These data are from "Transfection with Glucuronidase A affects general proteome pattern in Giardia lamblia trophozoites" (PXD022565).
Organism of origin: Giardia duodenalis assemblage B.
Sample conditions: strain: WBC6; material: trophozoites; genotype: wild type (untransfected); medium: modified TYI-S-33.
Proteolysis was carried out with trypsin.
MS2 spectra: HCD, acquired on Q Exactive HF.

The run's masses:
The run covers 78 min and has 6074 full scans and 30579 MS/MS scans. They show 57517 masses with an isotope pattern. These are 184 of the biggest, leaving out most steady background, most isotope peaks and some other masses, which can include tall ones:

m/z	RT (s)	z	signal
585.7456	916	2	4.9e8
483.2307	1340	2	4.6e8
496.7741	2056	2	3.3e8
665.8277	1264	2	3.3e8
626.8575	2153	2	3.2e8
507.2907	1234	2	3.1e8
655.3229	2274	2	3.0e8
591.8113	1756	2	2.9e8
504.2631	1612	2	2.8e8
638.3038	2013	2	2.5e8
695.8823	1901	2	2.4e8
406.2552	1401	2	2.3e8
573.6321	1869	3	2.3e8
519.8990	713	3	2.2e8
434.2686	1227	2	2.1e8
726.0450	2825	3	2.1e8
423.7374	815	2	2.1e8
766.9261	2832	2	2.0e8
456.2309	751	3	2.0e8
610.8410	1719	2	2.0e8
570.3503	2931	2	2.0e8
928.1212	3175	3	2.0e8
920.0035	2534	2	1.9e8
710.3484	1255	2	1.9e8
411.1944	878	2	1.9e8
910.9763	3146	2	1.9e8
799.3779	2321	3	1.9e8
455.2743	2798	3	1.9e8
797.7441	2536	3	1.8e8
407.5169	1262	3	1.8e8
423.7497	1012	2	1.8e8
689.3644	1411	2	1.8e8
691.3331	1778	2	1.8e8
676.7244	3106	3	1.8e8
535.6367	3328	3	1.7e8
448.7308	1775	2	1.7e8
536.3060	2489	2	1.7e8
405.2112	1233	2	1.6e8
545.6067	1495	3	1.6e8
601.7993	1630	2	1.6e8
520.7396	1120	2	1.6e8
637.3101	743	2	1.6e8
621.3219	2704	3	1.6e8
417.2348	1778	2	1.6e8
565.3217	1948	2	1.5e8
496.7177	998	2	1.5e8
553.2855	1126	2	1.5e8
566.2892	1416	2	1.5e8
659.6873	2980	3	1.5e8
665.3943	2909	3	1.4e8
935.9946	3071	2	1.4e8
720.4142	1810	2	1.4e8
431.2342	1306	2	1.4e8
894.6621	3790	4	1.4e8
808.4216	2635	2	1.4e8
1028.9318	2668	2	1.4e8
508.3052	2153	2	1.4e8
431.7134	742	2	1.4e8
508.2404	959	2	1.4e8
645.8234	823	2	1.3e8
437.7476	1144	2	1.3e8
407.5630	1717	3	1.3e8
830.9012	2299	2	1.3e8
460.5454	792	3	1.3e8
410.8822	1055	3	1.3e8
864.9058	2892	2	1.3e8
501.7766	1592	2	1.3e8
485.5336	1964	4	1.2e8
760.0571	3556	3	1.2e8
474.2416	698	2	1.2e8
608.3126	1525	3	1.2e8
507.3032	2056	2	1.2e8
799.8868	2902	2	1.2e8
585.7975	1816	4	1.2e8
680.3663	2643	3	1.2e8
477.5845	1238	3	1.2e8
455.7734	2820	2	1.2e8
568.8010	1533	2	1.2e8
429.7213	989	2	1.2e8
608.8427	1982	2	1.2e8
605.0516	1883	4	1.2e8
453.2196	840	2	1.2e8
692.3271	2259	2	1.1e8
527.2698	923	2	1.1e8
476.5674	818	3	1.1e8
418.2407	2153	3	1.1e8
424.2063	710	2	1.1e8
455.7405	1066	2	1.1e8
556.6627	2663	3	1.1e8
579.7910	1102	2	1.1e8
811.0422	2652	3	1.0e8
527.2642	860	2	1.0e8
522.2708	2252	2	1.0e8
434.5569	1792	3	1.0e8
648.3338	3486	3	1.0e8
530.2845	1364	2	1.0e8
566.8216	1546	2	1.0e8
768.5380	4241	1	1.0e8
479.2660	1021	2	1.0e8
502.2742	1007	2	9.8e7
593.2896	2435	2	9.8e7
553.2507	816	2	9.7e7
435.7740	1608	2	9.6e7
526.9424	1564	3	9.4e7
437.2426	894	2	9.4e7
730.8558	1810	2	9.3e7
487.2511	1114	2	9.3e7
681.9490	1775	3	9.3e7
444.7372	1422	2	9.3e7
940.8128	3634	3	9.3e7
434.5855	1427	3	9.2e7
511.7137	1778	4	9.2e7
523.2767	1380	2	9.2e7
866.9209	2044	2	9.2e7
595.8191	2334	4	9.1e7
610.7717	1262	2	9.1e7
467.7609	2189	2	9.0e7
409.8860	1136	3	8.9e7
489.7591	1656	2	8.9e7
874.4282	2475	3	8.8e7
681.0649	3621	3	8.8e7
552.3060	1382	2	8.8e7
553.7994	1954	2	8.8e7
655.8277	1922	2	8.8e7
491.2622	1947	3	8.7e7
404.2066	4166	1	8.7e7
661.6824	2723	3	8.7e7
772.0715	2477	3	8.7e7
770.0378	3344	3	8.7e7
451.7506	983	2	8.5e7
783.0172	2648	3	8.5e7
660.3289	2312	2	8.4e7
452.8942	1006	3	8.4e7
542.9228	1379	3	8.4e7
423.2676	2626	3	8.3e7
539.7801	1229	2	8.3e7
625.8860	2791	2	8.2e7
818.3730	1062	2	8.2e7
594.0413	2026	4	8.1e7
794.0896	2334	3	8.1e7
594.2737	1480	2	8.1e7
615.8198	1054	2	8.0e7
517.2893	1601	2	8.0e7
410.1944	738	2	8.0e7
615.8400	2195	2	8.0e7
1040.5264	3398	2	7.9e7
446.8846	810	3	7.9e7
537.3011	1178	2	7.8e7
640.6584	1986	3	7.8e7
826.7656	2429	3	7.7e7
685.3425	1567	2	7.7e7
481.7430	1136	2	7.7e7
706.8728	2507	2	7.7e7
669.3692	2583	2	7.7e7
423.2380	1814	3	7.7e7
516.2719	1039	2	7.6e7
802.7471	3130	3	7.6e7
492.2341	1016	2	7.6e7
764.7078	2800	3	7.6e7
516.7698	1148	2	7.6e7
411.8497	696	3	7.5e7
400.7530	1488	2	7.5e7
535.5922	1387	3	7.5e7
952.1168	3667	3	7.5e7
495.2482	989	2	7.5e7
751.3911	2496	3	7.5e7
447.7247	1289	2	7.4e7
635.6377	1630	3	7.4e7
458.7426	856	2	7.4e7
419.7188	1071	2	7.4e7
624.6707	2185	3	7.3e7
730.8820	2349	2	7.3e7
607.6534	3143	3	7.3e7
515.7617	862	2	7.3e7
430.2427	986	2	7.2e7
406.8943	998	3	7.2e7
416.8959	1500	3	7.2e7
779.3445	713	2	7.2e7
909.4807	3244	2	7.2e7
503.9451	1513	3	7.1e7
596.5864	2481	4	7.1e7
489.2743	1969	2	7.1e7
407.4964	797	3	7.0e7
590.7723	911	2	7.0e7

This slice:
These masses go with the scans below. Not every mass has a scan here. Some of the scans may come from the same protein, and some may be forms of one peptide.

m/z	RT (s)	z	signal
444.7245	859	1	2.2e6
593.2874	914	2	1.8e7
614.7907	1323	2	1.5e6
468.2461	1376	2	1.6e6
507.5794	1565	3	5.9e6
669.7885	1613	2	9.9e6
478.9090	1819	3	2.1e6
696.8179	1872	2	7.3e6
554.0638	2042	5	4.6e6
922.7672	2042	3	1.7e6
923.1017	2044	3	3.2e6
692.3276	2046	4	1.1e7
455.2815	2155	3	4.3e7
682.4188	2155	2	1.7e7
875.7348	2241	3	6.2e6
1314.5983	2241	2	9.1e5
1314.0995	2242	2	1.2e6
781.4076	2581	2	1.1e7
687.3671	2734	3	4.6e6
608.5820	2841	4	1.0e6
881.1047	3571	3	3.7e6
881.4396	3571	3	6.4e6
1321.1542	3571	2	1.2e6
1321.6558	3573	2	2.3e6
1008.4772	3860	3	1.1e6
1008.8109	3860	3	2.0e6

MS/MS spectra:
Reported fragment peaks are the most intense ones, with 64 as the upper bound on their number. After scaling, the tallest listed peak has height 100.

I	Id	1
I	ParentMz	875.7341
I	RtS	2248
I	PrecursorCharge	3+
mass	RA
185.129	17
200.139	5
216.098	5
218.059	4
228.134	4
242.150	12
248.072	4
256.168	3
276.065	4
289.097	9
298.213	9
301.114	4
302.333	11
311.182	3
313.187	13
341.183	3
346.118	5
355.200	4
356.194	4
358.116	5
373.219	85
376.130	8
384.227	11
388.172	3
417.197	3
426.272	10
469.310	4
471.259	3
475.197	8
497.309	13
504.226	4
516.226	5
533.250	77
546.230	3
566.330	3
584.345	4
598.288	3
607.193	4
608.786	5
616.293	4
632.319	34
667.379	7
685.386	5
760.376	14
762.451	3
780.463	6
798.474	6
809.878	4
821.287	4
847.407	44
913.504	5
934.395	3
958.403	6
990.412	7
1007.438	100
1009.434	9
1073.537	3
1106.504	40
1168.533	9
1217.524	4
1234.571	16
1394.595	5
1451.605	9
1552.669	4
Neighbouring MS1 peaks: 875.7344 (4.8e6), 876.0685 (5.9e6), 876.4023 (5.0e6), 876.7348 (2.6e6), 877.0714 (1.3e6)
Ranked matches:
#1 LAIQASTLDC(cam)TGC(cam)QVC(cam)SQVC(cam)PTR, probability 99%
Source protein: Pyruvate dehydrogenase (Ferredoxin/flavodoxin-dependent) (QR46_1014, A0A132NY12)
Ions assigned: y8 at 1007.438 | y3 at 373.219 | y4 at 533.250 | y7 at 847.407 | y9 at 1106.504 | y5 at 632.319 | b2 at 185.129 | y10 at 1234.571 | y6 at 760.376 | int AIQ at 313.187 | b5 at 497.309 | int IQ at 242.150 | int AIQA at 384.227 | b4 at 426.272 | int C(cam)Q at 289.097 | y12 at 1451.605 | b3 at 298.213 | int C(cam)SQ at 376.130 | int QVC(cam)S at 475.197 | b7-H2O at 667.379 | y8-NH3 at 990.412 | b8-H2O at 780.463 | b8 at 798.474 | y11 at 1394.595 | b9 at 913.504 | b7 at 685.386 | int GC(cam)Q at 346.118 | y10-H2O 2+ at 608.786 | int SQ at 216.098 | y4-NH3 at 516.226 | int C(cam)SQ-H2O at 358.116 | int QV-CO at 200.139 | int GC(cam) at 218.059 | b6 at 584.345 | y8 2+ at 504.226 | y3-NH3 at 356.194 | int DC(cam) at 276.065 | y10-NH3 at 1217.524 | int C(cam)S at 248.072 | a5 at 469.310 | int QV at 228.134 | y13 at 1552.669 | int STLD at 417.197 | b10 at 1073.537 | b6-H2O at 566.330

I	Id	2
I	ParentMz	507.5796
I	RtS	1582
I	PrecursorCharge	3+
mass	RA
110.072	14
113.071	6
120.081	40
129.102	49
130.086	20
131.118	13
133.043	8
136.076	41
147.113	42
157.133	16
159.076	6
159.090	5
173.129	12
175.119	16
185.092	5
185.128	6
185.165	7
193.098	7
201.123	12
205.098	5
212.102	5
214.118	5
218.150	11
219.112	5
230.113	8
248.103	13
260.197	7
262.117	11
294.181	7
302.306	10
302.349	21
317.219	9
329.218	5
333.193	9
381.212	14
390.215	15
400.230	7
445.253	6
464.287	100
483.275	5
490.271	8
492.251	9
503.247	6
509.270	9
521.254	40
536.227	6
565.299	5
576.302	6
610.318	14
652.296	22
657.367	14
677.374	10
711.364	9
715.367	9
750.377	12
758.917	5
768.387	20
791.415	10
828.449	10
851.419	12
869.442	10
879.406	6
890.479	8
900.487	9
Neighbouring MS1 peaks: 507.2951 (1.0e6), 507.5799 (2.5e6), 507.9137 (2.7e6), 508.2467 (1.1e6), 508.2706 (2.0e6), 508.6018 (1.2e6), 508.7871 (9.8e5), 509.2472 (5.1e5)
Ranked matches:
#1 KGGFMMTGTTQYAK, probability 99%
Source protein: Pyruvate dehydrogenase (Ferredoxin/flavodoxin-dependent) (QR46_1014, A0A132NY12)
Ions assigned: y1-H2O at 129.102 | y1 at 147.113 | imm(Y) at 136.076 | imm(F) at 120.081 | b5 at 521.254 | b6 at 652.296 | y1-NH3 at 130.086 | y7 at 768.387 | b4 at 390.215 | y3 at 381.212 | y5 at 610.318 | y2-NH3 at 201.123 | y8-H2O at 851.419 | y7-H2O at 750.377 | y2 at 218.150 | int GGF at 262.117 | y8 at 869.442 | y4 at 509.270 | y6 at 711.364 | y4-NH3 at 492.251 | int TQ at 230.113 | int TG at 159.076 | b5-H2O at 503.247 | b3-H2O 2+ at 113.071 | int GF at 205.098 | int TQ-H2O at 212.102

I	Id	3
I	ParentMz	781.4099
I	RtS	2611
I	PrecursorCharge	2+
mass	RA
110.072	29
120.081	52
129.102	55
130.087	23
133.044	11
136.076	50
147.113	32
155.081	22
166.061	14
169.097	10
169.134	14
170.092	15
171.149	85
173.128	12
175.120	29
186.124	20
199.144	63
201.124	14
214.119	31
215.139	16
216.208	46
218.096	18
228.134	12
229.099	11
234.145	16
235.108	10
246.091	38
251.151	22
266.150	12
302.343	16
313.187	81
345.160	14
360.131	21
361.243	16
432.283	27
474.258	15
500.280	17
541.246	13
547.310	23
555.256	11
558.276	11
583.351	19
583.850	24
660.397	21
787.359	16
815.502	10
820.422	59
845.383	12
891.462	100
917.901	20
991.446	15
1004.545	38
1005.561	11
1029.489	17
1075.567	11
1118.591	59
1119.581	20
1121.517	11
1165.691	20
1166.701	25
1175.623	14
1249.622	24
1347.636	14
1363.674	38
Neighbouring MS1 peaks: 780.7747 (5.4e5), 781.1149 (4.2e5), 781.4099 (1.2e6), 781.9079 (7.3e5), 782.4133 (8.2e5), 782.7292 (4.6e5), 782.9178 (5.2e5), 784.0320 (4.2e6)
Ranked matches:
#1 VVNMNLAC(cam)IDATIK, probability 99%
Source protein: Pyruvate dehydrogenase (Ferredoxin/flavodoxin-dependent) (QR46_1014, A0A132NY12)
Ions assigned: y8 at 891.462 | a2 at 171.149 | b3 at 313.187 | b2 at 199.144 | y10 at 1118.591 | y7 at 820.422 | y1-H2O at 129.102 | y12 at 1363.674 | int NM at 246.091 | y9 at 1004.545 | y1 at 147.113 | int VN at 214.119 | y4 at 432.283 | y11 at 1249.622 | y1-NH3 at 130.087 | y5 at 547.310 | y6 at 660.397 | int VN-CO at 186.124 | int NM-CO at 218.096 | int TI at 215.139 | y3 at 361.243 | int VNM at 345.160 | b5-NH3 at 541.246 | int NL at 228.134 | imm(C(cam)) at 133.044 | b5 at 558.276

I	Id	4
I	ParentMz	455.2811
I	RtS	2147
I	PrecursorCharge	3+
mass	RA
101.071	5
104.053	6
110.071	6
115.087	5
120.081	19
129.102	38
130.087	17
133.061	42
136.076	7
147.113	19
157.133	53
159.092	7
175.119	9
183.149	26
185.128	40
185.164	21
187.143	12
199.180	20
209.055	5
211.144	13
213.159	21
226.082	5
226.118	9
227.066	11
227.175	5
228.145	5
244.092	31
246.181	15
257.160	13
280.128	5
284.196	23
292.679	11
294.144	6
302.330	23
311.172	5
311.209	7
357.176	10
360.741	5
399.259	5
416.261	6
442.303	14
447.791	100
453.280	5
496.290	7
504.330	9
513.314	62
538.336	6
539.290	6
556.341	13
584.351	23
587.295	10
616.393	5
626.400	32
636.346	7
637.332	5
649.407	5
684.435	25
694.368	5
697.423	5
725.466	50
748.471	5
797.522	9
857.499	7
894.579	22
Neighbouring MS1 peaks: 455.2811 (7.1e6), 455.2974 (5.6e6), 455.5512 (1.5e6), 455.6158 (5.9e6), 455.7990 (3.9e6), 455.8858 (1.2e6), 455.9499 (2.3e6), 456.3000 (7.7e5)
Ranked matches:
#1 DQLIPIKNPVVK, probability 99%
Source protein: Pyruvate dehydrogenase (Ferredoxin/flavodoxin-dependent) (QR46_1014, A0A132NY12)
Ions assigned: y8 2+ at 447.791 | y1-H2O at 129.102 | b2 at 244.092 | y6 at 684.435 | y8 at 894.579 | y1 at 147.113 | y1-NH3 at 130.087 | y2 at 246.181 | y4 at 442.303 | y5 at 556.341 | b2-NH3 at 227.066 | b3 at 357.176 | y7 at 797.522 | y9 2+ at 504.330 | b2-H2O at 226.082 | y11-NH3 2+ at 616.393 | int NPV at 311.172 | int PIKN at 453.280 | y7 2+ at 399.259 | imm(Q) at 101.071

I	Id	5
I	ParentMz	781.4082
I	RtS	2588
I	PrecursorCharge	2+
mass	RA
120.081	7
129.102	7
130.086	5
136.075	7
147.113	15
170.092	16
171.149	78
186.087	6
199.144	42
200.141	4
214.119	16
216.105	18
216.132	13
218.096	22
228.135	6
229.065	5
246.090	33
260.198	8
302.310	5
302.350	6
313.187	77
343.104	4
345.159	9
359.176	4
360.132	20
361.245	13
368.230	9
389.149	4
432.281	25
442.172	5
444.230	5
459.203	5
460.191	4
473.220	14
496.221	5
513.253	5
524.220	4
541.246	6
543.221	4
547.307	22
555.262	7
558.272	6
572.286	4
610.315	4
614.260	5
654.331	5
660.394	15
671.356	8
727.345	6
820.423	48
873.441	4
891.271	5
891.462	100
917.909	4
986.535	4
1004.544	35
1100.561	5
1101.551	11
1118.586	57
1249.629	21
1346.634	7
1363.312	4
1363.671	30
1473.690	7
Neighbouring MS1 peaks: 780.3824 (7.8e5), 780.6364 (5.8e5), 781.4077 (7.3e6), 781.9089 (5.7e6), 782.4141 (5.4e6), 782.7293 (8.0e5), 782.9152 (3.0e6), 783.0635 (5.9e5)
The same precursor as scan 3 and at about the same time. Recurring here: scan 3's y5, y6, y7, y8, y9, y10, y11 and y12.
Ranked matches:
#1 VVNMNLAC(cam)IDATIK, probability 99%
Source protein: Pyruvate dehydrogenase (Ferredoxin/flavodoxin-dependent) (QR46_1014, A0A132NY12)
Ions assigned: y8 at 891.462 | a2 at 171.149 | b3 at 313.187 | y10 at 1118.586 | y7 at 820.423 | b2 at 199.144 | y9 at 1004.544 | int NM at 246.090 | y12 at 1363.671 | y4 at 432.281 | y5 at 547.307 | int NM-CO at 218.096 | y11 at 1249.629 | int NMN at 360.132 | int VN at 214.119 | y6 at 660.394 | y1 at 147.113 | int NMNL at 473.220 | y3 at 361.245 | y10-NH3 at 1101.551 | int VNM at 345.159 | y2 at 260.198 | b6 at 671.356 | y12-NH3 at 1346.634 | y1-H2O at 129.102 | b5 at 558.272 | int NL at 228.135 | b5-NH3 at 541.246 | b6-NH3 at 654.331 | b4 at 444.230 | int VNMN at 459.203 | y1-NH3 at 130.086 | int NL-CO at 200.141 | int MNL at 359.176 | int C(cam)ID at 389.149 | y8-H2O at 873.441 | y9-H2O at 986.535

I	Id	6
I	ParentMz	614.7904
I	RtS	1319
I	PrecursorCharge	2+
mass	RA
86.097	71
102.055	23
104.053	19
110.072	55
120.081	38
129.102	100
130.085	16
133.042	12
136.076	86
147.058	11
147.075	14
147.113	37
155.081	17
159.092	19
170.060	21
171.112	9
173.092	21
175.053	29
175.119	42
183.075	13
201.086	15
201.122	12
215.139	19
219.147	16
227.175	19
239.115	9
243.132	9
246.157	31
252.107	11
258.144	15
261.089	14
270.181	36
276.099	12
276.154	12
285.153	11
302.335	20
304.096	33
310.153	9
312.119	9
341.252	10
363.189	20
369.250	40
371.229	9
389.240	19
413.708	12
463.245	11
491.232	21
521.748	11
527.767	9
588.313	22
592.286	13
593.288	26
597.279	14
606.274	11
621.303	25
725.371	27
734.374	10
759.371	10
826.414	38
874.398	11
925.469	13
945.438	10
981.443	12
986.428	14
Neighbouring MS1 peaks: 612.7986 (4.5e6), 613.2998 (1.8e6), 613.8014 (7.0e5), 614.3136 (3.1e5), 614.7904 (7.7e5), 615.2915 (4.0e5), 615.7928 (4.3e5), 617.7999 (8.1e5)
Ranked matches:
#1 (carb)-MEVTHNVEAR, probability 85%
Source protein: Pyruvate dehydrogenase (Ferredoxin/flavodoxin-dependent) (QR46_1014, A0A132NY12)
Ions assigned: imm(H) at 110.072 | y1 at 175.119 | y7 at 826.414 | b2 at 304.096 | y2 at 246.157 | b1 at 175.053 | y6 at 725.371 | imm(E) at 102.055 | y5 at 588.313 | y6 2+ at 363.189 | imm(M) at 104.053 | y8 at 925.469 | y7 2+ at 413.708 | a2 at 276.099 | a1 at 147.058 | y8 2+ at 463.245 | parent-NH3 2+ at 606.274 | y9 2+ at 527.767

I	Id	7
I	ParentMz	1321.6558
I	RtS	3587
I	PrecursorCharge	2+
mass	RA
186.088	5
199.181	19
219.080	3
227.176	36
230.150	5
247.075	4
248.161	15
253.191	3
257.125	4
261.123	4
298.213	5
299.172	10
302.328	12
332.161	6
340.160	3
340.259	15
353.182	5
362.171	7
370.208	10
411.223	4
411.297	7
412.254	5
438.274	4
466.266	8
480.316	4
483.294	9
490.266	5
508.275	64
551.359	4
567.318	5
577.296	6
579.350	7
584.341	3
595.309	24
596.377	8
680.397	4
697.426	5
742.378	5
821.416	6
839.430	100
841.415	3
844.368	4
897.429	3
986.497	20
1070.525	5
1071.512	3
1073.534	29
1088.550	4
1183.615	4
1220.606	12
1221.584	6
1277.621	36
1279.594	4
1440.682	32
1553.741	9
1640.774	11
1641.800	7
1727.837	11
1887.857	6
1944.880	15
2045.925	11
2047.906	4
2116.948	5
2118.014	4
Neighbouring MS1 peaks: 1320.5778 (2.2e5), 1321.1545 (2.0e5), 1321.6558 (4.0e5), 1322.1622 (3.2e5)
Ranked matches:
#1 LIIANATGC(cam)SSIYGFSFPFSPYTK at M+1, probability 99%
Source protein: Pyruvate dehydrogenase (Ferredoxin/flavodoxin-dependent) (QR46_1014, A0A132NY12)
Ions assigned: y7 at 839.430 | y4 at 508.275 | y11 at 1277.621 | b2 at 227.176 | y12 at 1440.682 | y9 at 1073.534 | y5 at 595.309 | y8 at 986.497 | a2 at 199.181 | b3 at 340.259 | y17 at 1944.880 | y2 at 248.161 | y10 at 1220.606 | y15 at 1727.837 | y18 at 2045.925 | int IANA at 370.208 | int IAN at 299.172 | b6 at 596.377 | b6-NH3 at 579.350 | b4 at 411.297 | int PYT at 362.171 | int SFP at 332.161 | y7-H2O at 821.416 | y16 at 1887.857 | y5-H2O at 577.296 | int IIA at 298.213 | y19 at 2116.948 | int AN at 186.088 | int IIAN at 412.254 | y2-H2O at 230.150 | y6 at 742.378 | y4-H2O at 490.266 | b7 at 697.426 | b11-H2O at 1070.525 | int ANA at 257.125 | b11 at 1088.550 | int PY at 261.123 | b12-H2O at 1183.615 | b7-NH3 at 680.397 | y3 at 411.223 | b11-NH3 at 1071.512

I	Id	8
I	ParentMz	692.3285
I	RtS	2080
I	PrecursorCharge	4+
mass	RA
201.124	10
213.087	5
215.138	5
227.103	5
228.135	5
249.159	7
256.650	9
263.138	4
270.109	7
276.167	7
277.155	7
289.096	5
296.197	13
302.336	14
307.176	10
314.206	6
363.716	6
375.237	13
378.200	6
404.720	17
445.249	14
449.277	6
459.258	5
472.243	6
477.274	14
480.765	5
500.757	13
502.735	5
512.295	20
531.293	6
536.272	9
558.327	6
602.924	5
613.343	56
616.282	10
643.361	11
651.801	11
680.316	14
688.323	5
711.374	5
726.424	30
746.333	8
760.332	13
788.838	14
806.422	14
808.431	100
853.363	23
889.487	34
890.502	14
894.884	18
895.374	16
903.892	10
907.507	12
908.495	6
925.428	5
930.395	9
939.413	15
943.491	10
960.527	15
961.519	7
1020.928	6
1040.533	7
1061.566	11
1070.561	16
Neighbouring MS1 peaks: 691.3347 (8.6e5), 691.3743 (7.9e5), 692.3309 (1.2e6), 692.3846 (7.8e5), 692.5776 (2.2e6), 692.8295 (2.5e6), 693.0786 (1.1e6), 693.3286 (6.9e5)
Ranked matches:
#1 RPLFEYHGAC(cam)AGC(cam)GETAYITHVTR, probability 99%
Source protein: Pyruvate dehydrogenase (Ferredoxin/flavodoxin-dependent) (QR46_1014, A0A132NY12)
Ions assigned: y5 at 613.343 | y7 at 889.487 | y6 at 726.424 | b15 2+ at 853.363 | y4 at 512.295 | b16-H2O 2+ at 894.884 | b16-NH3 2+ at 895.374 | b17 2+ at 939.413 | y8 at 960.527 | b14 2+ at 788.838 | y7 2+ at 445.249 | b12 2+ at 680.316 | b6 at 806.422 | b13 2+ at 760.332 | b8 2+ at 500.757 | y3 at 375.237 | b11 2+ at 651.801 | y9 at 1061.566 | b5 at 643.361 | b10 2+ at 616.282 | y5 2+ at 307.176 | int VT at 201.124 | b16 2+ at 903.892 | b7 at 943.491 | b9 2+ at 536.272 | y4 2+ at 256.650 | b17-H2O 2+ at 930.395 | y2 at 276.167 | int YI-CO at 249.159 | int YI at 277.155 | int YIT at 378.200 | y6 2+ at 363.716 | b18 2+ at 1020.928 | y9 2+ at 531.293 | b7 2+ at 472.243 | b16 3+ at 602.924 | int GAC(cam) at 289.096 | int IT at 215.138 | y8 2+ at 480.765

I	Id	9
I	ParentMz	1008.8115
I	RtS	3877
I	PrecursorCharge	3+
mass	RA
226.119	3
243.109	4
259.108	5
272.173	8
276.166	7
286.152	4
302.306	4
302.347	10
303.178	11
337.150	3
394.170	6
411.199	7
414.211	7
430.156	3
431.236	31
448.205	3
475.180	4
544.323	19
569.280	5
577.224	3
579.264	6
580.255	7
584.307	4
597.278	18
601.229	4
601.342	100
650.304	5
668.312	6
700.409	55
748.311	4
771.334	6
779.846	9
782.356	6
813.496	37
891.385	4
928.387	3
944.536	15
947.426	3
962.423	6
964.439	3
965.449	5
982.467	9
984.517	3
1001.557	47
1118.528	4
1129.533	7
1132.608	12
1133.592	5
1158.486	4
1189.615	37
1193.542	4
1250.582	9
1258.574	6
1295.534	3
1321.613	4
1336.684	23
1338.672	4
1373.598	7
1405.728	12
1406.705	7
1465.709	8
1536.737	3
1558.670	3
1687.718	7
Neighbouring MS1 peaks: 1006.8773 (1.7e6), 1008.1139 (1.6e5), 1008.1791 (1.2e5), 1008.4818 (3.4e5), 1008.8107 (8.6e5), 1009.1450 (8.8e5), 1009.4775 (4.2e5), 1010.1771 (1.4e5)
Ranked matches:
#1 GQGPAWANSLFEDNAEFGMGMLVGIQQR at M+1, probability 99%
Source protein: Pyruvate dehydrogenase (Ferredoxin/flavodoxin-dependent) (QR46_1014, A0A132NY12)
Ions assigned: y5 at 601.342 | y6 at 700.409 | y9 at 1001.557 | y11 at 1189.615 | y7 at 813.496 | y3 at 431.236 | y12 at 1336.684 | y4 at 544.323 | b6 at 597.278 | y8 at 944.536 | y10 at 1132.608 | y2 at 303.178 | b10 at 982.467 | y13 at 1465.709 | b13 at 1373.598 | b5 at 411.199 | b16 at 1687.718 | y3-NH3 at 414.211 | b6-NH3 at 580.255 | b11 at 1129.533 | b7 at 668.312 | b5-NH3 at 394.170 | b12 at 1258.574 | b8 at 782.356 | b6-H2O at 579.264 | b10-NH3 at 965.449 | a6 at 569.280 | b7-H2O at 650.304 | y2-NH3 at 286.152 | b3 at 243.109 | y5-NH3 at 584.307 | int EDNA at 430.156 | b15 at 1558.670 | y14 at 1536.737 | int GPA at 226.119 | y9-NH3 at 984.517

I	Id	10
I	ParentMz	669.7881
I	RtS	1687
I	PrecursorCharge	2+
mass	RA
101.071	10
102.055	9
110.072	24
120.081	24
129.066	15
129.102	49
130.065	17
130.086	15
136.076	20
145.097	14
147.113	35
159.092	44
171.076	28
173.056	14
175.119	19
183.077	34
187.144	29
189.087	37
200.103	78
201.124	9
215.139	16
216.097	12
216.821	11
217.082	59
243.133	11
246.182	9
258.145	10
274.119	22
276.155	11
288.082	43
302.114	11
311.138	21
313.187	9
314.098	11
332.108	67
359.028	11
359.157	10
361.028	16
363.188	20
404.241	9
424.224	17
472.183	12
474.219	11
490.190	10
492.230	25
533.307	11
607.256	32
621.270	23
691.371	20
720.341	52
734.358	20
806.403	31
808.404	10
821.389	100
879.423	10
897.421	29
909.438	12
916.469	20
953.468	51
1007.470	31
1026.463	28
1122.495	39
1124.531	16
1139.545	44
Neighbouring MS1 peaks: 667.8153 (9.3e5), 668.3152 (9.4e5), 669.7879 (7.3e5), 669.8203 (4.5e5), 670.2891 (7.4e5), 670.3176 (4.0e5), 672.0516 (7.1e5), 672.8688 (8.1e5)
Ranked matches:
#1 TDDWTLDESEK, probability 99%
Source protein: Pyruvate dehydrogenase (Ferredoxin/flavodoxin-dependent) (QR46_1014, A0A132NY12)
Ions assigned: y7 at 821.389 | b3 at 332.108 | b2 at 217.082 | y6 at 720.341 | y1-H2O at 129.102 | imm(W) at 159.092 | y9 at 1122.495 | a2 at 189.087 | y1 at 147.113 | y5 at 607.256 | y8 at 1007.470 | y4 at 492.230 | y3 at 363.188 | y1-NH3 at 130.086 | y4-H2O at 474.219 | b3-H2O at 314.098 | y2 at 276.155 | y2-H2O at 258.145 | imm(E) at 102.055

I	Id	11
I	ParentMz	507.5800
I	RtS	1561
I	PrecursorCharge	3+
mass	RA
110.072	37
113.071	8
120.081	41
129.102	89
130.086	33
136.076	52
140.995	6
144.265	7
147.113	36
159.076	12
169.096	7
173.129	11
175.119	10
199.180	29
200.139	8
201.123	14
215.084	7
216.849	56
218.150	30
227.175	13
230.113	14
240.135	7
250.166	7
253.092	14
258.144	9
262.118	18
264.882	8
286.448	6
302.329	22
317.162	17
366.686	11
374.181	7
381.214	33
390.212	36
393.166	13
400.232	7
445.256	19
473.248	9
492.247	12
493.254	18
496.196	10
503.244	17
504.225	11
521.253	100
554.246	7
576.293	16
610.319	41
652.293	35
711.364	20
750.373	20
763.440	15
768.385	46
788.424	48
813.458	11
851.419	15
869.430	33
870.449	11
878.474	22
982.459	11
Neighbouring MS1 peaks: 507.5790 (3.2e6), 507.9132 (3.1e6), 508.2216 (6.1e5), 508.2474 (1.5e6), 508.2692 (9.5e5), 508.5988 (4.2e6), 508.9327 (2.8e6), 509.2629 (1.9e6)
The same precursor as scan 2 and at about the same time. Recurring here: scan 2's b6, y1, y2, y3, y5, y6, y7 and y8.
Ranked matches:
#1 KGGFMMTGTTQYAK, probability 99%
Source protein: Pyruvate dehydrogenase (Ferredoxin/flavodoxin-dependent) (QR46_1014, A0A132NY12)
Ions assigned: b5 at 521.253 | y1-H2O at 129.102 | imm(Y) at 136.076 | y7 at 768.385 | imm(F) at 120.081 | y5 at 610.319 | y1 at 147.113 | b4 at 390.212 | b6 at 652.293 | y8 at 869.430 | y1-NH3 at 130.086 | y3 at 381.214 | y2 at 218.150 | y7-H2O at 750.373 | y6 at 711.364 | a5 at 493.254 | int GGF at 262.118 | b5-H2O at 503.244 | y8-H2O at 851.419 | y2-NH3 at 201.123 | int TQ at 230.113 | int TG at 159.076 | y4-NH3 at 492.247 | y9-H2O at 982.459 | b5-NH3 at 504.225 | y2-H2O at 200.139 | b3-H2O 2+ at 113.071 | b2-NH3 at 169.096

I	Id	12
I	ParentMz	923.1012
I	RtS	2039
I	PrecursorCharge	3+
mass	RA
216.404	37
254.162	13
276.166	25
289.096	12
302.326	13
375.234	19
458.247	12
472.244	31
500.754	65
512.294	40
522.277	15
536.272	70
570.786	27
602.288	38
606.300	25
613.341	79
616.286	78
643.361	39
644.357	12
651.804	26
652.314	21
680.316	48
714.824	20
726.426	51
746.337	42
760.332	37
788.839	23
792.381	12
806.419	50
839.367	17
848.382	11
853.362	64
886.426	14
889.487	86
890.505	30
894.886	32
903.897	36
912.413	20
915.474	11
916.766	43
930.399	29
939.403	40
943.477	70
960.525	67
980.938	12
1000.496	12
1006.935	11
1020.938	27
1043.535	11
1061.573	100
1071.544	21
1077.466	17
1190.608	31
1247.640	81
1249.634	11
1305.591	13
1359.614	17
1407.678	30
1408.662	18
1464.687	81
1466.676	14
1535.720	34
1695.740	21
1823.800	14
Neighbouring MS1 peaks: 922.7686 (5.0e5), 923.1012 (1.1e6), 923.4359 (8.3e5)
Ranked matches:
#1 RPLFEYHGAC(cam)AGC(cam)GETAYITHVTR at M+1, probability 99%
Source protein: Pyruvate dehydrogenase (Ferredoxin/flavodoxin-dependent) (QR46_1014, A0A132NY12)
Ions assigned: y9 at 1061.573 | y7 at 889.487 | y13 at 1464.687 | y11 at 1247.640 | y5 at 613.341 | b10 2+ at 616.286 | b7 at 943.477 | b9 2+ at 536.272 | y8 at 960.525 | b8 2+ at 500.754 | b15 2+ at 853.362 | y6 at 726.426 | b6 at 806.419 | b12 2+ at 680.316 | parent-H2O 3+ at 916.766 | b17 2+ at 939.403 | y4 at 512.294 | b5 at 643.361 | b13 2+ at 760.332 | b16 2+ at 903.897 | y14 at 1535.720 | b16-H2O 2+ at 894.886 | b7 2+ at 472.244 | y10 at 1190.608 | y12 at 1407.678 | b17-H2O 2+ at 930.399 | b18 2+ at 1020.938 | b11 2+ at 651.804 | y2 at 276.166 | b14 2+ at 788.839 | b9 at 1071.544 | y15 at 1695.740 | y17 2+ at 912.413 | y3 at 375.234 | b12 at 1359.614 | y15-H2O 2+ at 839.367 | b19 2+ at 1077.466 | y17 at 1823.800 | y23 2+ at 1305.591 | b2 at 254.162 | y18 2+ at 980.938 | b8 at 1000.496 | int GAC(cam) at 289.096 | y15 2+ at 848.382 | a9 at 1043.535

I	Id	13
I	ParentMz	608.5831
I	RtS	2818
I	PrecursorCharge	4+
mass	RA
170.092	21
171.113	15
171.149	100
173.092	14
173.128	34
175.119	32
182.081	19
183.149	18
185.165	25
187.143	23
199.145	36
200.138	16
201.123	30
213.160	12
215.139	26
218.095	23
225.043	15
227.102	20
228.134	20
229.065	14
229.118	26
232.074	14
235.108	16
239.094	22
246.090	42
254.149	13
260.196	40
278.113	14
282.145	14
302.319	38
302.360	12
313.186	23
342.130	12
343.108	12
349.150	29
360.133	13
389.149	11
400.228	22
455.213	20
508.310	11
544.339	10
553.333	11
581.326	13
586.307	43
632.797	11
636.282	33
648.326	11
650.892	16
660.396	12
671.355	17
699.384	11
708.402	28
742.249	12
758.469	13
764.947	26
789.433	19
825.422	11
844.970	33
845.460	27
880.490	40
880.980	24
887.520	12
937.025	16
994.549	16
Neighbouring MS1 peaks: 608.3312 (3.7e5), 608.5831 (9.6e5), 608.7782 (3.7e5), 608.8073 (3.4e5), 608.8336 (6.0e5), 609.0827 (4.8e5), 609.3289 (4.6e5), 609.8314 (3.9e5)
Ranked matches:
#1 VVNMNLAC(cam)IDATIKEGAIKEIK at M+1, probability 99%
Source protein: Pyruvate dehydrogenase (Ferredoxin/flavodoxin-dependent) (QR46_1014, A0A132NY12)
Ions assigned: a2 at 171.149 | y2 at 260.196 | y16 2+ at 880.490 | b2 at 199.145 | y15 2+ at 844.970 | y13 2+ at 708.402 | y14 2+ at 764.947 | b3 at 313.186 | b6 at 671.355 | y17 2+ at 937.025 | y12 2+ at 650.892 | y7 at 758.469 | int NMN at 360.133 | y8 at 887.520 | y9 2+ at 508.310 | int C(cam)ID at 389.149

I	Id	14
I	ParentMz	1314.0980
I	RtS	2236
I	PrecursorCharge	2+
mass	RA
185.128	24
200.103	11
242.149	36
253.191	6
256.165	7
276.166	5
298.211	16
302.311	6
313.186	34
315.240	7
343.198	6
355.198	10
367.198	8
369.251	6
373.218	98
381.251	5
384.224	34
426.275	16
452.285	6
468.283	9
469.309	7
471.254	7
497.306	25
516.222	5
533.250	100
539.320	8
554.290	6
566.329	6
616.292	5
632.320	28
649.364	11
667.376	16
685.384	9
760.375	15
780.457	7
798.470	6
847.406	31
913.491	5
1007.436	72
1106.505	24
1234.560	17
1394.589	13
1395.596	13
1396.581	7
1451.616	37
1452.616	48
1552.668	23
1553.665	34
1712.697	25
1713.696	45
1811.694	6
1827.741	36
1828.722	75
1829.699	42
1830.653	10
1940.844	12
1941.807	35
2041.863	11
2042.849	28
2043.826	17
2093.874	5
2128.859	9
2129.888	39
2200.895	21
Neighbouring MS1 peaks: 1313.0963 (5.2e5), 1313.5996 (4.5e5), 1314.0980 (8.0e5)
Ranked matches:
#1 LAIQASTLDC(cam)TGC(cam)QVC(cam)SQVC(cam)PTR at M+2, probability 95%
#2 LAIQASTLDC(cam)TGC(cam)Q(deam)VC(cam)SQVC(cam)PTR at M+1, probability 5%
Source protein: Pyruvate dehydrogenase (Ferredoxin/flavodoxin-dependent) (QR46_1014, A0A132NY12)
Ions assigned, taking the likeliest candidate: y4 at 533.250 | y3 at 373.218 | y8 at 1007.436 | y12 isotope at 1452.616 | y14 isotope at 1713.696 | y12 at 1451.616 | y15 at 1827.741 | int IQ at 242.149 | int AIQ at 313.186 | y13 isotope at 1553.665 | int AIQA at 384.224 | y7 at 847.406 | y5 at 632.320 | b5 at 497.306 | y14 at 1712.697 | y9 at 1106.505 | b2 at 185.128 | y13 at 1552.668 | y10 at 1234.560 | b7-H2O at 667.376 | b4 at 426.275 | b3 at 298.211 | y6 at 760.375 | y11 isotope at 1395.596 | y11 at 1394.589 | y17 at 2041.863 | int QA at 200.103 | y18 at 2128.859 | b7 at 685.384 | a5 at 469.309 | b8-H2O at 780.457 | b8 at 798.470 | b6-H2O at 566.329 | b9 at 913.491 | y4-NH3 at 516.222 | y2 at 276.166

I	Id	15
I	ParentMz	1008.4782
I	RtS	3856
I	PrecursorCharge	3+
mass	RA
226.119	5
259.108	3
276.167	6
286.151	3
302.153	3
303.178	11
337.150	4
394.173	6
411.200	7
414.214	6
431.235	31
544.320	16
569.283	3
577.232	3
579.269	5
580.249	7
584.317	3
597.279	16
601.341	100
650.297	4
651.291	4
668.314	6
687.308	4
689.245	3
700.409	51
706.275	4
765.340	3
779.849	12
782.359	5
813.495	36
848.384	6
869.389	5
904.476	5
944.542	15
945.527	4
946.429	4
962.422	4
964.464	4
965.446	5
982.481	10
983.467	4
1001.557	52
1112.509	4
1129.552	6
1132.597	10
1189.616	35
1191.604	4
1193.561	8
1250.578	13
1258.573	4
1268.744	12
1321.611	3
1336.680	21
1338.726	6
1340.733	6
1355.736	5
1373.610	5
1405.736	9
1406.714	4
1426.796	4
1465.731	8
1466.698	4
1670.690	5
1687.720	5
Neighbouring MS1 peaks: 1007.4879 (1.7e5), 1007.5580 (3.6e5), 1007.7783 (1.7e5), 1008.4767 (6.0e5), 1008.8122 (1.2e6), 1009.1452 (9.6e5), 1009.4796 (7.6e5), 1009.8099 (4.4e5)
Ranked matches:
#1 GQGPAWANSLFEDNAEFGMGMLVGIQQR, probability 99%
Source protein: Pyruvate dehydrogenase (Ferredoxin/flavodoxin-dependent) (QR46_1014, A0A132NY12)
Ions assigned: y5 at 601.341 | y9 at 1001.557 | y6 at 700.409 | y7 at 813.495 | y11 at 1189.616 | y3 at 431.235 | y12 at 1336.680 | b6 at 597.279 | y4 at 544.320 | y8 at 944.542 | y2 at 303.178 | y10 at 1132.597 | b10 at 982.481 | y13 at 1465.731 | b5 at 411.200 | b6-NH3 at 580.249 | y3-NH3 at 414.214 | b11 at 1129.552 | b7 at 668.314 | b5-NH3 at 394.173 | b16 at 1687.720 | b6-H2O at 579.269 | b13 at 1373.610 | b9 at 869.389 | b10-NH3 at 965.446 | b8 at 782.359 | int GPA at 226.119 | b12 at 1258.573 | b11-NH3 at 1112.509 | b10-H2O at 964.464 | b7-NH3 at 651.291 | a6 at 569.283 | y2-NH3 at 286.151 | y5-NH3 at 584.317 | int GML at 302.153

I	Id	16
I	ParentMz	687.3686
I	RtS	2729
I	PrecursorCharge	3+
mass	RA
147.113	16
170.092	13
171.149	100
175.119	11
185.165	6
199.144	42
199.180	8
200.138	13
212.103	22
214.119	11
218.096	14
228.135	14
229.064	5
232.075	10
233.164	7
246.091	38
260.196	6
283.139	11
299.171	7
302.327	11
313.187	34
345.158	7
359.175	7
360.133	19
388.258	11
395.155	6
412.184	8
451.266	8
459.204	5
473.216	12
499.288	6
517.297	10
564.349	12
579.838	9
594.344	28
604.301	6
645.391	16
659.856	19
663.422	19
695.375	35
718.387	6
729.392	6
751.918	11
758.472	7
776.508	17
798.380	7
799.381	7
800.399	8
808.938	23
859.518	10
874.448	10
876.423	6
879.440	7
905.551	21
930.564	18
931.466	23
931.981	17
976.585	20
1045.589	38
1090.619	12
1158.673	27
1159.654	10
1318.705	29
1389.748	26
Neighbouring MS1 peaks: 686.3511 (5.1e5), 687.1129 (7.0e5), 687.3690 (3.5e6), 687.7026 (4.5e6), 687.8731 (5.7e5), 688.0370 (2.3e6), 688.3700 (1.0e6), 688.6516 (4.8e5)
Against scan 3, this peptide measures about 498.28 Da heavier. Shared peaks include that scan's b2, b3 and y1. Shifted by that mass: scan 3's y3 to 859.518 (y8 here), y4 to 930.564 (y9 here), y5 to 1045.589 (y10 here), y6 to 1158.673 (y11 here), y7 to 1318.705 (y12 here).
Ranked matches:
#1 VVNMNLAC(cam)IDATIKEGAIK, probability 99%
Source protein: Pyruvate dehydrogenase (Ferredoxin/flavodoxin-dependent) (QR46_1014, A0A132NY12)
Ions assigned: a2 at 171.149 | b2 at 199.144 | y10 at 1045.589 | int NM at 246.091 | y13 2+ at 695.375 | b3 at 313.187 | y12 at 1318.705 | y11 at 1158.673 | y13 at 1389.748 | y17 2+ at 931.466 | y15 2+ at 808.938 | int NMN at 360.133 | y12 2+ at 659.856 | y9 at 930.564 | y1 at 147.113 | y6 at 645.391 | int NL at 228.135 | int NM-CO at 218.096 | int NL-CO at 200.138 | int NMNL at 473.216 | y14 2+ at 751.918 | y4 at 388.258 | int VN at 214.119 | y5 at 517.297 | y8 at 859.518 | y16 2+ at 874.448 | int AC(cam) at 232.075 | y11 2+ at 579.838 | int NLA at 299.171 | int MNL at 359.175 | int VNM at 345.158 | y7 at 758.472 | y5-H2O at 499.288 | y2 at 260.196 | int VNMN at 459.204

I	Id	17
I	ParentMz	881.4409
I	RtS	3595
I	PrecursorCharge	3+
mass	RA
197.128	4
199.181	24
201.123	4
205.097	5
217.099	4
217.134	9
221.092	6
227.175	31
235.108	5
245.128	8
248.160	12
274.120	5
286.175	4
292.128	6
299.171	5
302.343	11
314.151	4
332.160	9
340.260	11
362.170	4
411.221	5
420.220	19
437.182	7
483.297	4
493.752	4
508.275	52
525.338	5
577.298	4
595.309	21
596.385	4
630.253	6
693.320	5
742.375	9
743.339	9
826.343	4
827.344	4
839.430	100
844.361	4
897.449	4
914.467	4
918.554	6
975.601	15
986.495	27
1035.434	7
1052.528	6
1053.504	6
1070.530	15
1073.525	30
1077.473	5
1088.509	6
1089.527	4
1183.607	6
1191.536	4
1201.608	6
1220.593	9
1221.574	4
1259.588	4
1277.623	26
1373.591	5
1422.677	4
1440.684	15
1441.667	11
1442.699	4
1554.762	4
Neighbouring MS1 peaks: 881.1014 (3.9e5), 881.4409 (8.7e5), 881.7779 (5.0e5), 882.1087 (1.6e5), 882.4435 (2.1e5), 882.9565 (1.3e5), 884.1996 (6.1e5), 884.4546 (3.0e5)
Ranked matches:
#1 LIIANATGC(cam)SSIYGFSFPFSPYTK at M+1, probability 99%
Source protein: Pyruvate dehydrogenase (Ferredoxin/flavodoxin-dependent) (QR46_1014, A0A132NY12)
Ions assigned: y7 at 839.430 | y4 at 508.275 | b2 at 227.175 | y9 at 1073.525 | y8 at 986.495 | y11 at 1277.623 | a2 at 199.181 | y5 at 595.309 | y7 2+ at 420.220 | b11-H2O at 1070.530 | y12 at 1440.684 | y2 at 248.160 | b3 at 340.260 | int FP-CO at 217.134 | y10 at 1220.593 | int SFP at 332.160 | y6 at 742.375 | int FP at 245.128 | int GFS at 292.128 | int YG at 221.092 | b12 at 1201.608 | b12-H2O at 1183.607 | int PFSPYT at 693.320 | int GFS-H2O at 274.120 | b5 at 525.338 | int GF at 205.097 | int FS at 235.108 | int IAN at 299.171 | y3 at 411.221 | int SFP-H2O at 314.151 | y8 2+ at 493.752 | y12-H2O at 1422.677 | b6 at 596.385 | b9-NH3 at 897.449 | int FS-H2O at 217.099 | int PYT at 362.170 | y5-H2O at 577.298 | int SI at 201.123 | b9 at 914.467

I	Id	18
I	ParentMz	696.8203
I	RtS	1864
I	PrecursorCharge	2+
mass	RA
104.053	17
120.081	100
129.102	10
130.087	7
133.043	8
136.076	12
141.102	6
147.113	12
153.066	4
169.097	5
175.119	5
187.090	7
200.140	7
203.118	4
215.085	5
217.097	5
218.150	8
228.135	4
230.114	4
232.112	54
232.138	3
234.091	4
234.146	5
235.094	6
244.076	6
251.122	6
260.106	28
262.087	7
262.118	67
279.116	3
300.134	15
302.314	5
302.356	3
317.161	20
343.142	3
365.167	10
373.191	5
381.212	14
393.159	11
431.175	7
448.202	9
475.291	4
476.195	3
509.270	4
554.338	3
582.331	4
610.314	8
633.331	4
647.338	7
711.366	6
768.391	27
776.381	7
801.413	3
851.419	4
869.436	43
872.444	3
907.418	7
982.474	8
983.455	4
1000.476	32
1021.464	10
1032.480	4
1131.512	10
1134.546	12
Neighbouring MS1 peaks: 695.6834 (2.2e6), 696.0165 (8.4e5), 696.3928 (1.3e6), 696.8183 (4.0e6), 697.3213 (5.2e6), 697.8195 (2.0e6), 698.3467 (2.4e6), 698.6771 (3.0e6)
Against scan 2, this peptide measures about 128.09 Da lighter. Recurring here: that scan's y1, y2, y3, y4, y5, y6, y7 and y8. Shifted by that mass: that scan's b4 to 262.118 (b3 here), b5 to 393.159 (b4 here).
Ranked matches:
#1 GGFMMTGTTQYAK, probability 99%
Source protein: Pyruvate dehydrogenase (Ferredoxin/flavodoxin-dependent) (QR46_1014, A0A132NY12)
Ions assigned: imm(F) at 120.081 | b3 at 262.118 | y8 at 869.436 | y9 at 1000.476 | y7 at 768.391 | imm(M) at 104.053 | y3 at 381.212 | imm(Y) at 136.076 | y1 at 147.113 | b4 at 393.159 | y10 at 1131.512 | y1-H2O at 129.102 | y2 at 218.150 | y5 at 610.314 | y1-NH3 at 130.087 | y2-H2O at 200.140 | y6 at 711.366 | int FM-CO at 251.122 | y8-H2O at 851.419 | int TQ at 230.114 | y9-NH3 at 983.455 | y4 at 509.270 | int FM at 279.116

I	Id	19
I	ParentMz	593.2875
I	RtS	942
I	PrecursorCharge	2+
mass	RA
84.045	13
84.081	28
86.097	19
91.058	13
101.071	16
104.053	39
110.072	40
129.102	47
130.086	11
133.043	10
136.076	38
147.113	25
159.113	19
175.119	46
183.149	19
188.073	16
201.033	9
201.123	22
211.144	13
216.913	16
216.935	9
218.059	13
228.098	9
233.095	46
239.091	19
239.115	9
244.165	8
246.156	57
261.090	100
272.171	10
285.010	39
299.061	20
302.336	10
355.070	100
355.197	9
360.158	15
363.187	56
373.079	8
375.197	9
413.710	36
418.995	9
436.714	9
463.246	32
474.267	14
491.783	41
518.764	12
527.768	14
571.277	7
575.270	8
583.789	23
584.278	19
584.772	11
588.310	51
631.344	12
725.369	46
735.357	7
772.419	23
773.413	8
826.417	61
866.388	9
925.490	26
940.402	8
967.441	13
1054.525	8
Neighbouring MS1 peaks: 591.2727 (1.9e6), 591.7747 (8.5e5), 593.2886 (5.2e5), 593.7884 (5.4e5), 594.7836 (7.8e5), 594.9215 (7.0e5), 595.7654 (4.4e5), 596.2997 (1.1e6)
Relative to scan 6, the neutral mass is about 43.01 Da lighter. The peaks in common include that scan's y5, y6, y6 2+, y7, y7 2+, y8, y8 2+ and y9 2+. Moved by the same mass: scan 6's b2 to 261.090.
Ranked matches:
#1 MEVTHNVEAR, probability 99%
Source protein: Pyruvate dehydrogenase (Ferredoxin/flavodoxin-dependent) (QR46_1014, A0A132NY12)
Ions assigned: b2 at 261.090 | y7 at 826.417 | y2 at 246.156 | y6 2+ at 363.187 | y5 at 588.310 | y6 at 725.369 | a2 at 233.095 | y1 at 175.119 | imm(H) at 110.072 | imm(M) at 104.053 | y7 2+ at 413.710 | y8 2+ at 463.246 | y8 at 925.490 | int VT at 201.123 | parent-H2O 2+ at 584.278 | b3 at 360.158 | y9 2+ at 527.768 | y4 at 474.267 | imm(E-H2O) at 84.045 | y9-H2O 2+ at 518.764 | parent-NH3 2+ at 584.772 | int TH at 239.115 | y3 at 375.197 | y9 at 1054.525 | y5-NH3 at 571.277

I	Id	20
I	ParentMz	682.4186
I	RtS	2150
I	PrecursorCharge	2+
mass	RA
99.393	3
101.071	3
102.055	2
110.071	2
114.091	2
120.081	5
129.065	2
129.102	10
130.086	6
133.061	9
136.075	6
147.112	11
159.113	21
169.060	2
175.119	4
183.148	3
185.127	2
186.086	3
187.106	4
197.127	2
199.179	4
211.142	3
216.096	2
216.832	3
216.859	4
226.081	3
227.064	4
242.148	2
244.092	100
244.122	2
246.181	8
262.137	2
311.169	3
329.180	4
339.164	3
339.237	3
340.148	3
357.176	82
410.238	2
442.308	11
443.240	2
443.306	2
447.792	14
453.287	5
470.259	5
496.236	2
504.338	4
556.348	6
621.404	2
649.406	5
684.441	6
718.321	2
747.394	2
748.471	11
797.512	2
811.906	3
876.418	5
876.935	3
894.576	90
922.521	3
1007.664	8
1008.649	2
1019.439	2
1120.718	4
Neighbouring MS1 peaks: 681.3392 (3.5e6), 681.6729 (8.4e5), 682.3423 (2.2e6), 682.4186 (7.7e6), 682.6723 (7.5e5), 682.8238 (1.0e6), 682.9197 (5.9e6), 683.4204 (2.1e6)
Same neutral mass as scan 4, at another charge and at about the same time. The peaks in common include scan 4's y2, y4, y5, y6, y7, y8, y8 2+ and y9 2+.
Ranked matches:
#1 DQLIPIKNPVVK, probability 99%
Source protein: Pyruvate dehydrogenase (Ferredoxin/flavodoxin-dependent) (QR46_1014, A0A132NY12)
Ions assigned: b2 at 244.092 | y8 at 894.576 | b3 at 357.176 | y8 2+ at 447.792 | y1 at 147.112 | y4 at 442.308 | y1-H2O at 129.102 | y2 at 246.181 | y9 at 1007.664 | y1-NH3 at 130.086 | y6 at 684.441 | y5 at 556.348 | b4 at 470.259 | int PIKNPV at 649.406 | a3 at 329.180 | y9 2+ at 504.338 | b2-NH3 at 227.064 | int PIK at 339.237 | b8 at 922.521 | b3-H2O at 339.164 | int IP-CO at 183.148 | b3-NH3 at 340.148 | int NPV at 311.169 | b2-H2O at 226.081 | imm(Q) at 101.071 | int IP at 211.142 | int PV at 197.127 | int QL at 242.148 | a2 at 216.096 | y7 at 797.512 | int NPVV at 410.238

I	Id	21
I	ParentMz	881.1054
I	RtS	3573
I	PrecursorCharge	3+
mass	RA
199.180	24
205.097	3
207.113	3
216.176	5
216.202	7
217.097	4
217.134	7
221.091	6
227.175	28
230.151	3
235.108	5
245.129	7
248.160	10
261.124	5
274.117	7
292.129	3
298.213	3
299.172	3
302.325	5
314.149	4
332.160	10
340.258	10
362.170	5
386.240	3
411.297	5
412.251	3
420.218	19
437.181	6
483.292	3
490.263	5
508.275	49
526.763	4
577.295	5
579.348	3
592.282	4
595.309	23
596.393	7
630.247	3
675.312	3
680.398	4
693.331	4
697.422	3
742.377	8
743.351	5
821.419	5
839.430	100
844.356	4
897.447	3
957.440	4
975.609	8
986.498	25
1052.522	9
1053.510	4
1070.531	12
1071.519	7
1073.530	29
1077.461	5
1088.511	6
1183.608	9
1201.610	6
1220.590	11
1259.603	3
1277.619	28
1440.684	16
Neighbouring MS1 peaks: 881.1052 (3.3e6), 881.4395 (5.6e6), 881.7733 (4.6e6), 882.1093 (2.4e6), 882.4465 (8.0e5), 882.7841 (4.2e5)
Ranked matches:
#1 LIIANATGC(cam)SSIYGFSFPFSPYTK, probability 99%
Source protein: Pyruvate dehydrogenase (Ferredoxin/flavodoxin-dependent) (QR46_1014, A0A132NY12)
Ions assigned: y7 at 839.430 | y4 at 508.275 | y9 at 1073.530 | b2 at 227.175 | y11 at 1277.619 | y8 at 986.498 | a2 at 199.180 | y5 at 595.309 | y7 2+ at 420.218 | y12 at 1440.684 | b11-H2O at 1070.531 | y10 at 1220.590 | y2 at 248.160 | b3 at 340.258 | int SFP at 332.160 | b12-H2O at 1183.608 | y6 at 742.377 | int GFS-H2O at 274.117 | b11-NH3 at 1071.519 | int FP at 245.129 | int FP-CO at 217.134 | int YG at 221.091 | y4-H2O at 490.263 | int PYT at 362.170 | y7-H2O at 821.419 | b4 at 411.297 | int FS at 235.108 | int PY at 261.124 | y5-H2O at 577.295 | int FS-H2O at 217.097 | int SFP-H2O at 314.149 | b7-NH3 at 680.398 | int FS-CO at 207.113 | int IAN at 299.172 | b9-NH3 at 897.447 | int IIA at 298.213 | b7 at 697.422 | y2-H2O at 230.151 | b6-NH3 at 579.348 | y11-H2O at 1259.603 | int GFS at 292.129 | int GF at 205.097

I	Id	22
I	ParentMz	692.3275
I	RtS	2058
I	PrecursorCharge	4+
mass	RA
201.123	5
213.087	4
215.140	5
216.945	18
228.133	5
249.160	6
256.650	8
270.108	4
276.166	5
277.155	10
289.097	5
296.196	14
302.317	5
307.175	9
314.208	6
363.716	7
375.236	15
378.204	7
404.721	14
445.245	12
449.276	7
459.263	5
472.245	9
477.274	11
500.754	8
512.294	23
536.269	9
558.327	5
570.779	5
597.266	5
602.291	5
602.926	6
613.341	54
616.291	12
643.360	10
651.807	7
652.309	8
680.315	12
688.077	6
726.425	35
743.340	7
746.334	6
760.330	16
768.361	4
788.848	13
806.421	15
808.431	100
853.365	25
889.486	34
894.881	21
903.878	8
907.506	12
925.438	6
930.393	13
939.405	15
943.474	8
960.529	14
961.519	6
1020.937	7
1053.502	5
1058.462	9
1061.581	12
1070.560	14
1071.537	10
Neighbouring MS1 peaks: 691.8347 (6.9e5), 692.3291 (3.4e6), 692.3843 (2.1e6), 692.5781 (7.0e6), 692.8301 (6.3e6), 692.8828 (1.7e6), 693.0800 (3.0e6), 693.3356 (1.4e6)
Same precursor as scan 8 and at about the same time. The peaks in common include scan 8's y5, y5 2+, y6, y6 2+, y7, y7 2+, y8 and y9.
Ranked matches:
#1 RPLFEYHGAC(cam)AGC(cam)GETAYITHVTR, probability 99%
Source protein: Pyruvate dehydrogenase (Ferredoxin/flavodoxin-dependent) (QR46_1014, A0A132NY12)
Ions assigned: y5 at 613.341 | y6 at 726.425 | y7 at 889.486 | b15 2+ at 853.365 | y4 at 512.294 | b16-H2O 2+ at 894.881 | b13 2+ at 760.330 | b6 at 806.421 | b17 2+ at 939.405 | y3 at 375.236 | y8 at 960.529 | b17-H2O 2+ at 930.393 | b14 2+ at 788.848 | b12 2+ at 680.315 | y7 2+ at 445.245 | y9 at 1061.581 | b10 2+ at 616.291 | b5 at 643.360 | int YI at 277.155 | b9 at 1071.537 | b9 2+ at 536.269 | b7 2+ at 472.245 | y5 2+ at 307.175 | b7 at 943.474 | y4 2+ at 256.650 | b8 2+ at 500.754 | b16 2+ at 903.878 | b11 2+ isotope at 652.309 | b11 2+ at 651.807 | y6 2+ at 363.716 | b18 2+ at 1020.937 | int YIT at 378.204 | b16 3+ at 602.926 | int YI-CO at 249.160 | parent-NH3 4+ at 688.077 | y2 at 276.166 | int VT at 201.123 | int IT at 215.140 | int GAC(cam) at 289.097 | y14 2+ at 768.361

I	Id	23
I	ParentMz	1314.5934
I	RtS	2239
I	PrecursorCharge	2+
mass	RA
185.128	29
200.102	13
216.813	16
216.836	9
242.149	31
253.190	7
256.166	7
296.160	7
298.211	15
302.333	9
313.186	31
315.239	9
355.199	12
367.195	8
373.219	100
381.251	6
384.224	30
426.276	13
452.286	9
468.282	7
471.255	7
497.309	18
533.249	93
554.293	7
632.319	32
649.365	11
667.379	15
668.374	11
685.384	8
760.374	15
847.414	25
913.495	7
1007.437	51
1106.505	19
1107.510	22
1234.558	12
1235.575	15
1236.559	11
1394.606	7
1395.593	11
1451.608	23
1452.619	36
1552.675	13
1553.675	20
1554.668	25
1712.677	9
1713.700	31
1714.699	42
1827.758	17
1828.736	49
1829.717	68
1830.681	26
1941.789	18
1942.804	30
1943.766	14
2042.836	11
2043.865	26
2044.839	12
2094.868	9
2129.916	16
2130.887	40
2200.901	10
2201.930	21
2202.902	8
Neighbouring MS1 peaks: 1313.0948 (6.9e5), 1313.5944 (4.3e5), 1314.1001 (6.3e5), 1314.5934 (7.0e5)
Ranked matches:
#1 LAIQASTLDC(cam)TGC(cam)Q(deam)VC(cam)SQVC(cam)PTR at M+2, probability 90%
Source protein: Pyruvate dehydrogenase (Ferredoxin/flavodoxin-dependent) (QR46_1014, A0A132NY12)
Ions assigned: y3 at 373.219 | y4 at 533.249 | y8 at 1007.437 | y15 at 1828.736 | y14 isotope at 1714.699 | y12 at 1452.619 | y5 at 632.319 | int IQ at 242.149 | y14 at 1713.700 | int AIQ at 313.186 | int AIQA at 384.224 | y16 isotope at 1942.804 | b2 at 185.128 | y7 at 847.414 | y13 isotope at 1554.668 | y9 isotope at 1107.510 | y13 at 1553.675 | y9 at 1106.505 | b5 at 497.309 | y16 at 1941.789 | y6 at 760.374 | b7-H2O at 667.379 | y10 at 1235.575 | b3 at 298.211 | b4 at 426.276 | int QA at 200.102 | y11 at 1395.593 | b7-NH3 at 668.374 | y17 at 2042.836 | y19 at 2200.901 | b7 at 685.384 | b9 at 913.495

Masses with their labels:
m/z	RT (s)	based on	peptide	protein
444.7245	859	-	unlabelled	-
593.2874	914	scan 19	MEVTHNVEAR	Pyruvate dehydrogenase (Ferredoxin/flavodoxin-dependent) (A0A132NY12)
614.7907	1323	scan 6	(carb)-MEVTHNVEAR	Pyruvate dehydrogenase (Ferredoxin/flavodoxin-dependent) (A0A132NY12)
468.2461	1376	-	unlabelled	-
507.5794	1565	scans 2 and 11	KGGFMMTGTTQYAK	Pyruvate dehydrogenase (Ferredoxin/flavodoxin-dependent) (A0A132NY12)
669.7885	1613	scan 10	TDDWTLDESEK	Pyruvate dehydrogenase (Ferredoxin/flavodoxin-dependent) (A0A132NY12)
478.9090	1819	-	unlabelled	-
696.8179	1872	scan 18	GGFMMTGTTQYAK	Pyruvate dehydrogenase (Ferredoxin/flavodoxin-dependent) (A0A132NY12)
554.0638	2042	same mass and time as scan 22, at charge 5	RPLFEYHGAC(cam)AGC(cam)GETAYITHVTR	Pyruvate dehydrogenase (Ferredoxin/flavodoxin-dependent) (A0A132NY12)
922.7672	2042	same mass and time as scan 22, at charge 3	RPLFEYHGAC(cam)AGC(cam)GETAYITHVTR	Pyruvate dehydrogenase (Ferredoxin/flavodoxin-dependent) (A0A132NY12)
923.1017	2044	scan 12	RPLFEYHGAC(cam)AGC(cam)GETAYITHVTR at M+1	Pyruvate dehydrogenase (Ferredoxin/flavodoxin-dependent) (A0A132NY12)
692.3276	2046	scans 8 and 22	RPLFEYHGAC(cam)AGC(cam)GETAYITHVTR	Pyruvate dehydrogenase (Ferredoxin/flavodoxin-dependent) (A0A132NY12)
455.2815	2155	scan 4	DQLIPIKNPVVK	Pyruvate dehydrogenase (Ferredoxin/flavodoxin-dependent) (A0A132NY12)
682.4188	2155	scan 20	DQLIPIKNPVVK	Pyruvate dehydrogenase (Ferredoxin/flavodoxin-dependent) (A0A132NY12)
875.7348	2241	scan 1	LAIQASTLDC(cam)TGC(cam)QVC(cam)SQVC(cam)PTR	Pyruvate dehydrogenase (Ferredoxin/flavodoxin-dependent) (A0A132NY12)
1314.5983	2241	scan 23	LAIQASTLDC(cam)TGC(cam)Q(deam)VC(cam)SQVC(cam)PTR at M+2	Pyruvate dehydrogenase (Ferredoxin/flavodoxin-dependent) (A0A132NY12)
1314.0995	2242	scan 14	LAIQASTLDC(cam)TGC(cam)QVC(cam)SQVC(cam)PTR at M+2	Pyruvate dehydrogenase (Ferredoxin/flavodoxin-dependent) (A0A132NY12)
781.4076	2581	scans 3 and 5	VVNMNLAC(cam)IDATIK	Pyruvate dehydrogenase (Ferredoxin/flavodoxin-dependent) (A0A132NY12)
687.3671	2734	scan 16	VVNMNLAC(cam)IDATIKEGAIK	Pyruvate dehydrogenase (Ferredoxin/flavodoxin-dependent) (A0A132NY12)
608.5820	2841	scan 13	VVNMNLAC(cam)IDATIKEGAIKEIK at M+1	Pyruvate dehydrogenase (Ferredoxin/flavodoxin-dependent) (A0A132NY12)
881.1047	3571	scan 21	LIIANATGC(cam)SSIYGFSFPFSPYTK	Pyruvate dehydrogenase (Ferredoxin/flavodoxin-dependent) (A0A132NY12)
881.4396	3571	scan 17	LIIANATGC(cam)SSIYGFSFPFSPYTK at M+1	Pyruvate dehydrogenase (Ferredoxin/flavodoxin-dependent) (A0A132NY12)
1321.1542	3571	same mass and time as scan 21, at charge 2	LIIANATGC(cam)SSIYGFSFPFSPYTK	Pyruvate dehydrogenase (Ferredoxin/flavodoxin-dependent) (A0A132NY12)
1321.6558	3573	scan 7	LIIANATGC(cam)SSIYGFSFPFSPYTK at M+1	Pyruvate dehydrogenase (Ferredoxin/flavodoxin-dependent) (A0A132NY12)
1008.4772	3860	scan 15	GQGPAWANSLFEDNAEFGMGMLVGIQQR	Pyruvate dehydrogenase (Ferredoxin/flavodoxin-dependent) (A0A132NY12)
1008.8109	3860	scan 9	GQGPAWANSLFEDNAEFGMGMLVGIQQR at M+1	Pyruvate dehydrogenase (Ferredoxin/flavodoxin-dependent) (A0A132NY12)

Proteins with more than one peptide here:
- Scans 1, 2, 3, 4, 5, 6, 7, 8, 9, 10, 11, 12, 13, 14, 15, 16, 17, 18, 19, 20, 21, 22 and 23: 12 peptides of Pyruvate dehydrogenase (Ferredoxin/flavodoxin-dependent) (QR46_1014, A0A132NY12). These scans cover residues 603-624, 678-691, 740-751, 758-780, 787-796, 812-822, 828-851, 857-880 and 884-911 of its 1199 residues.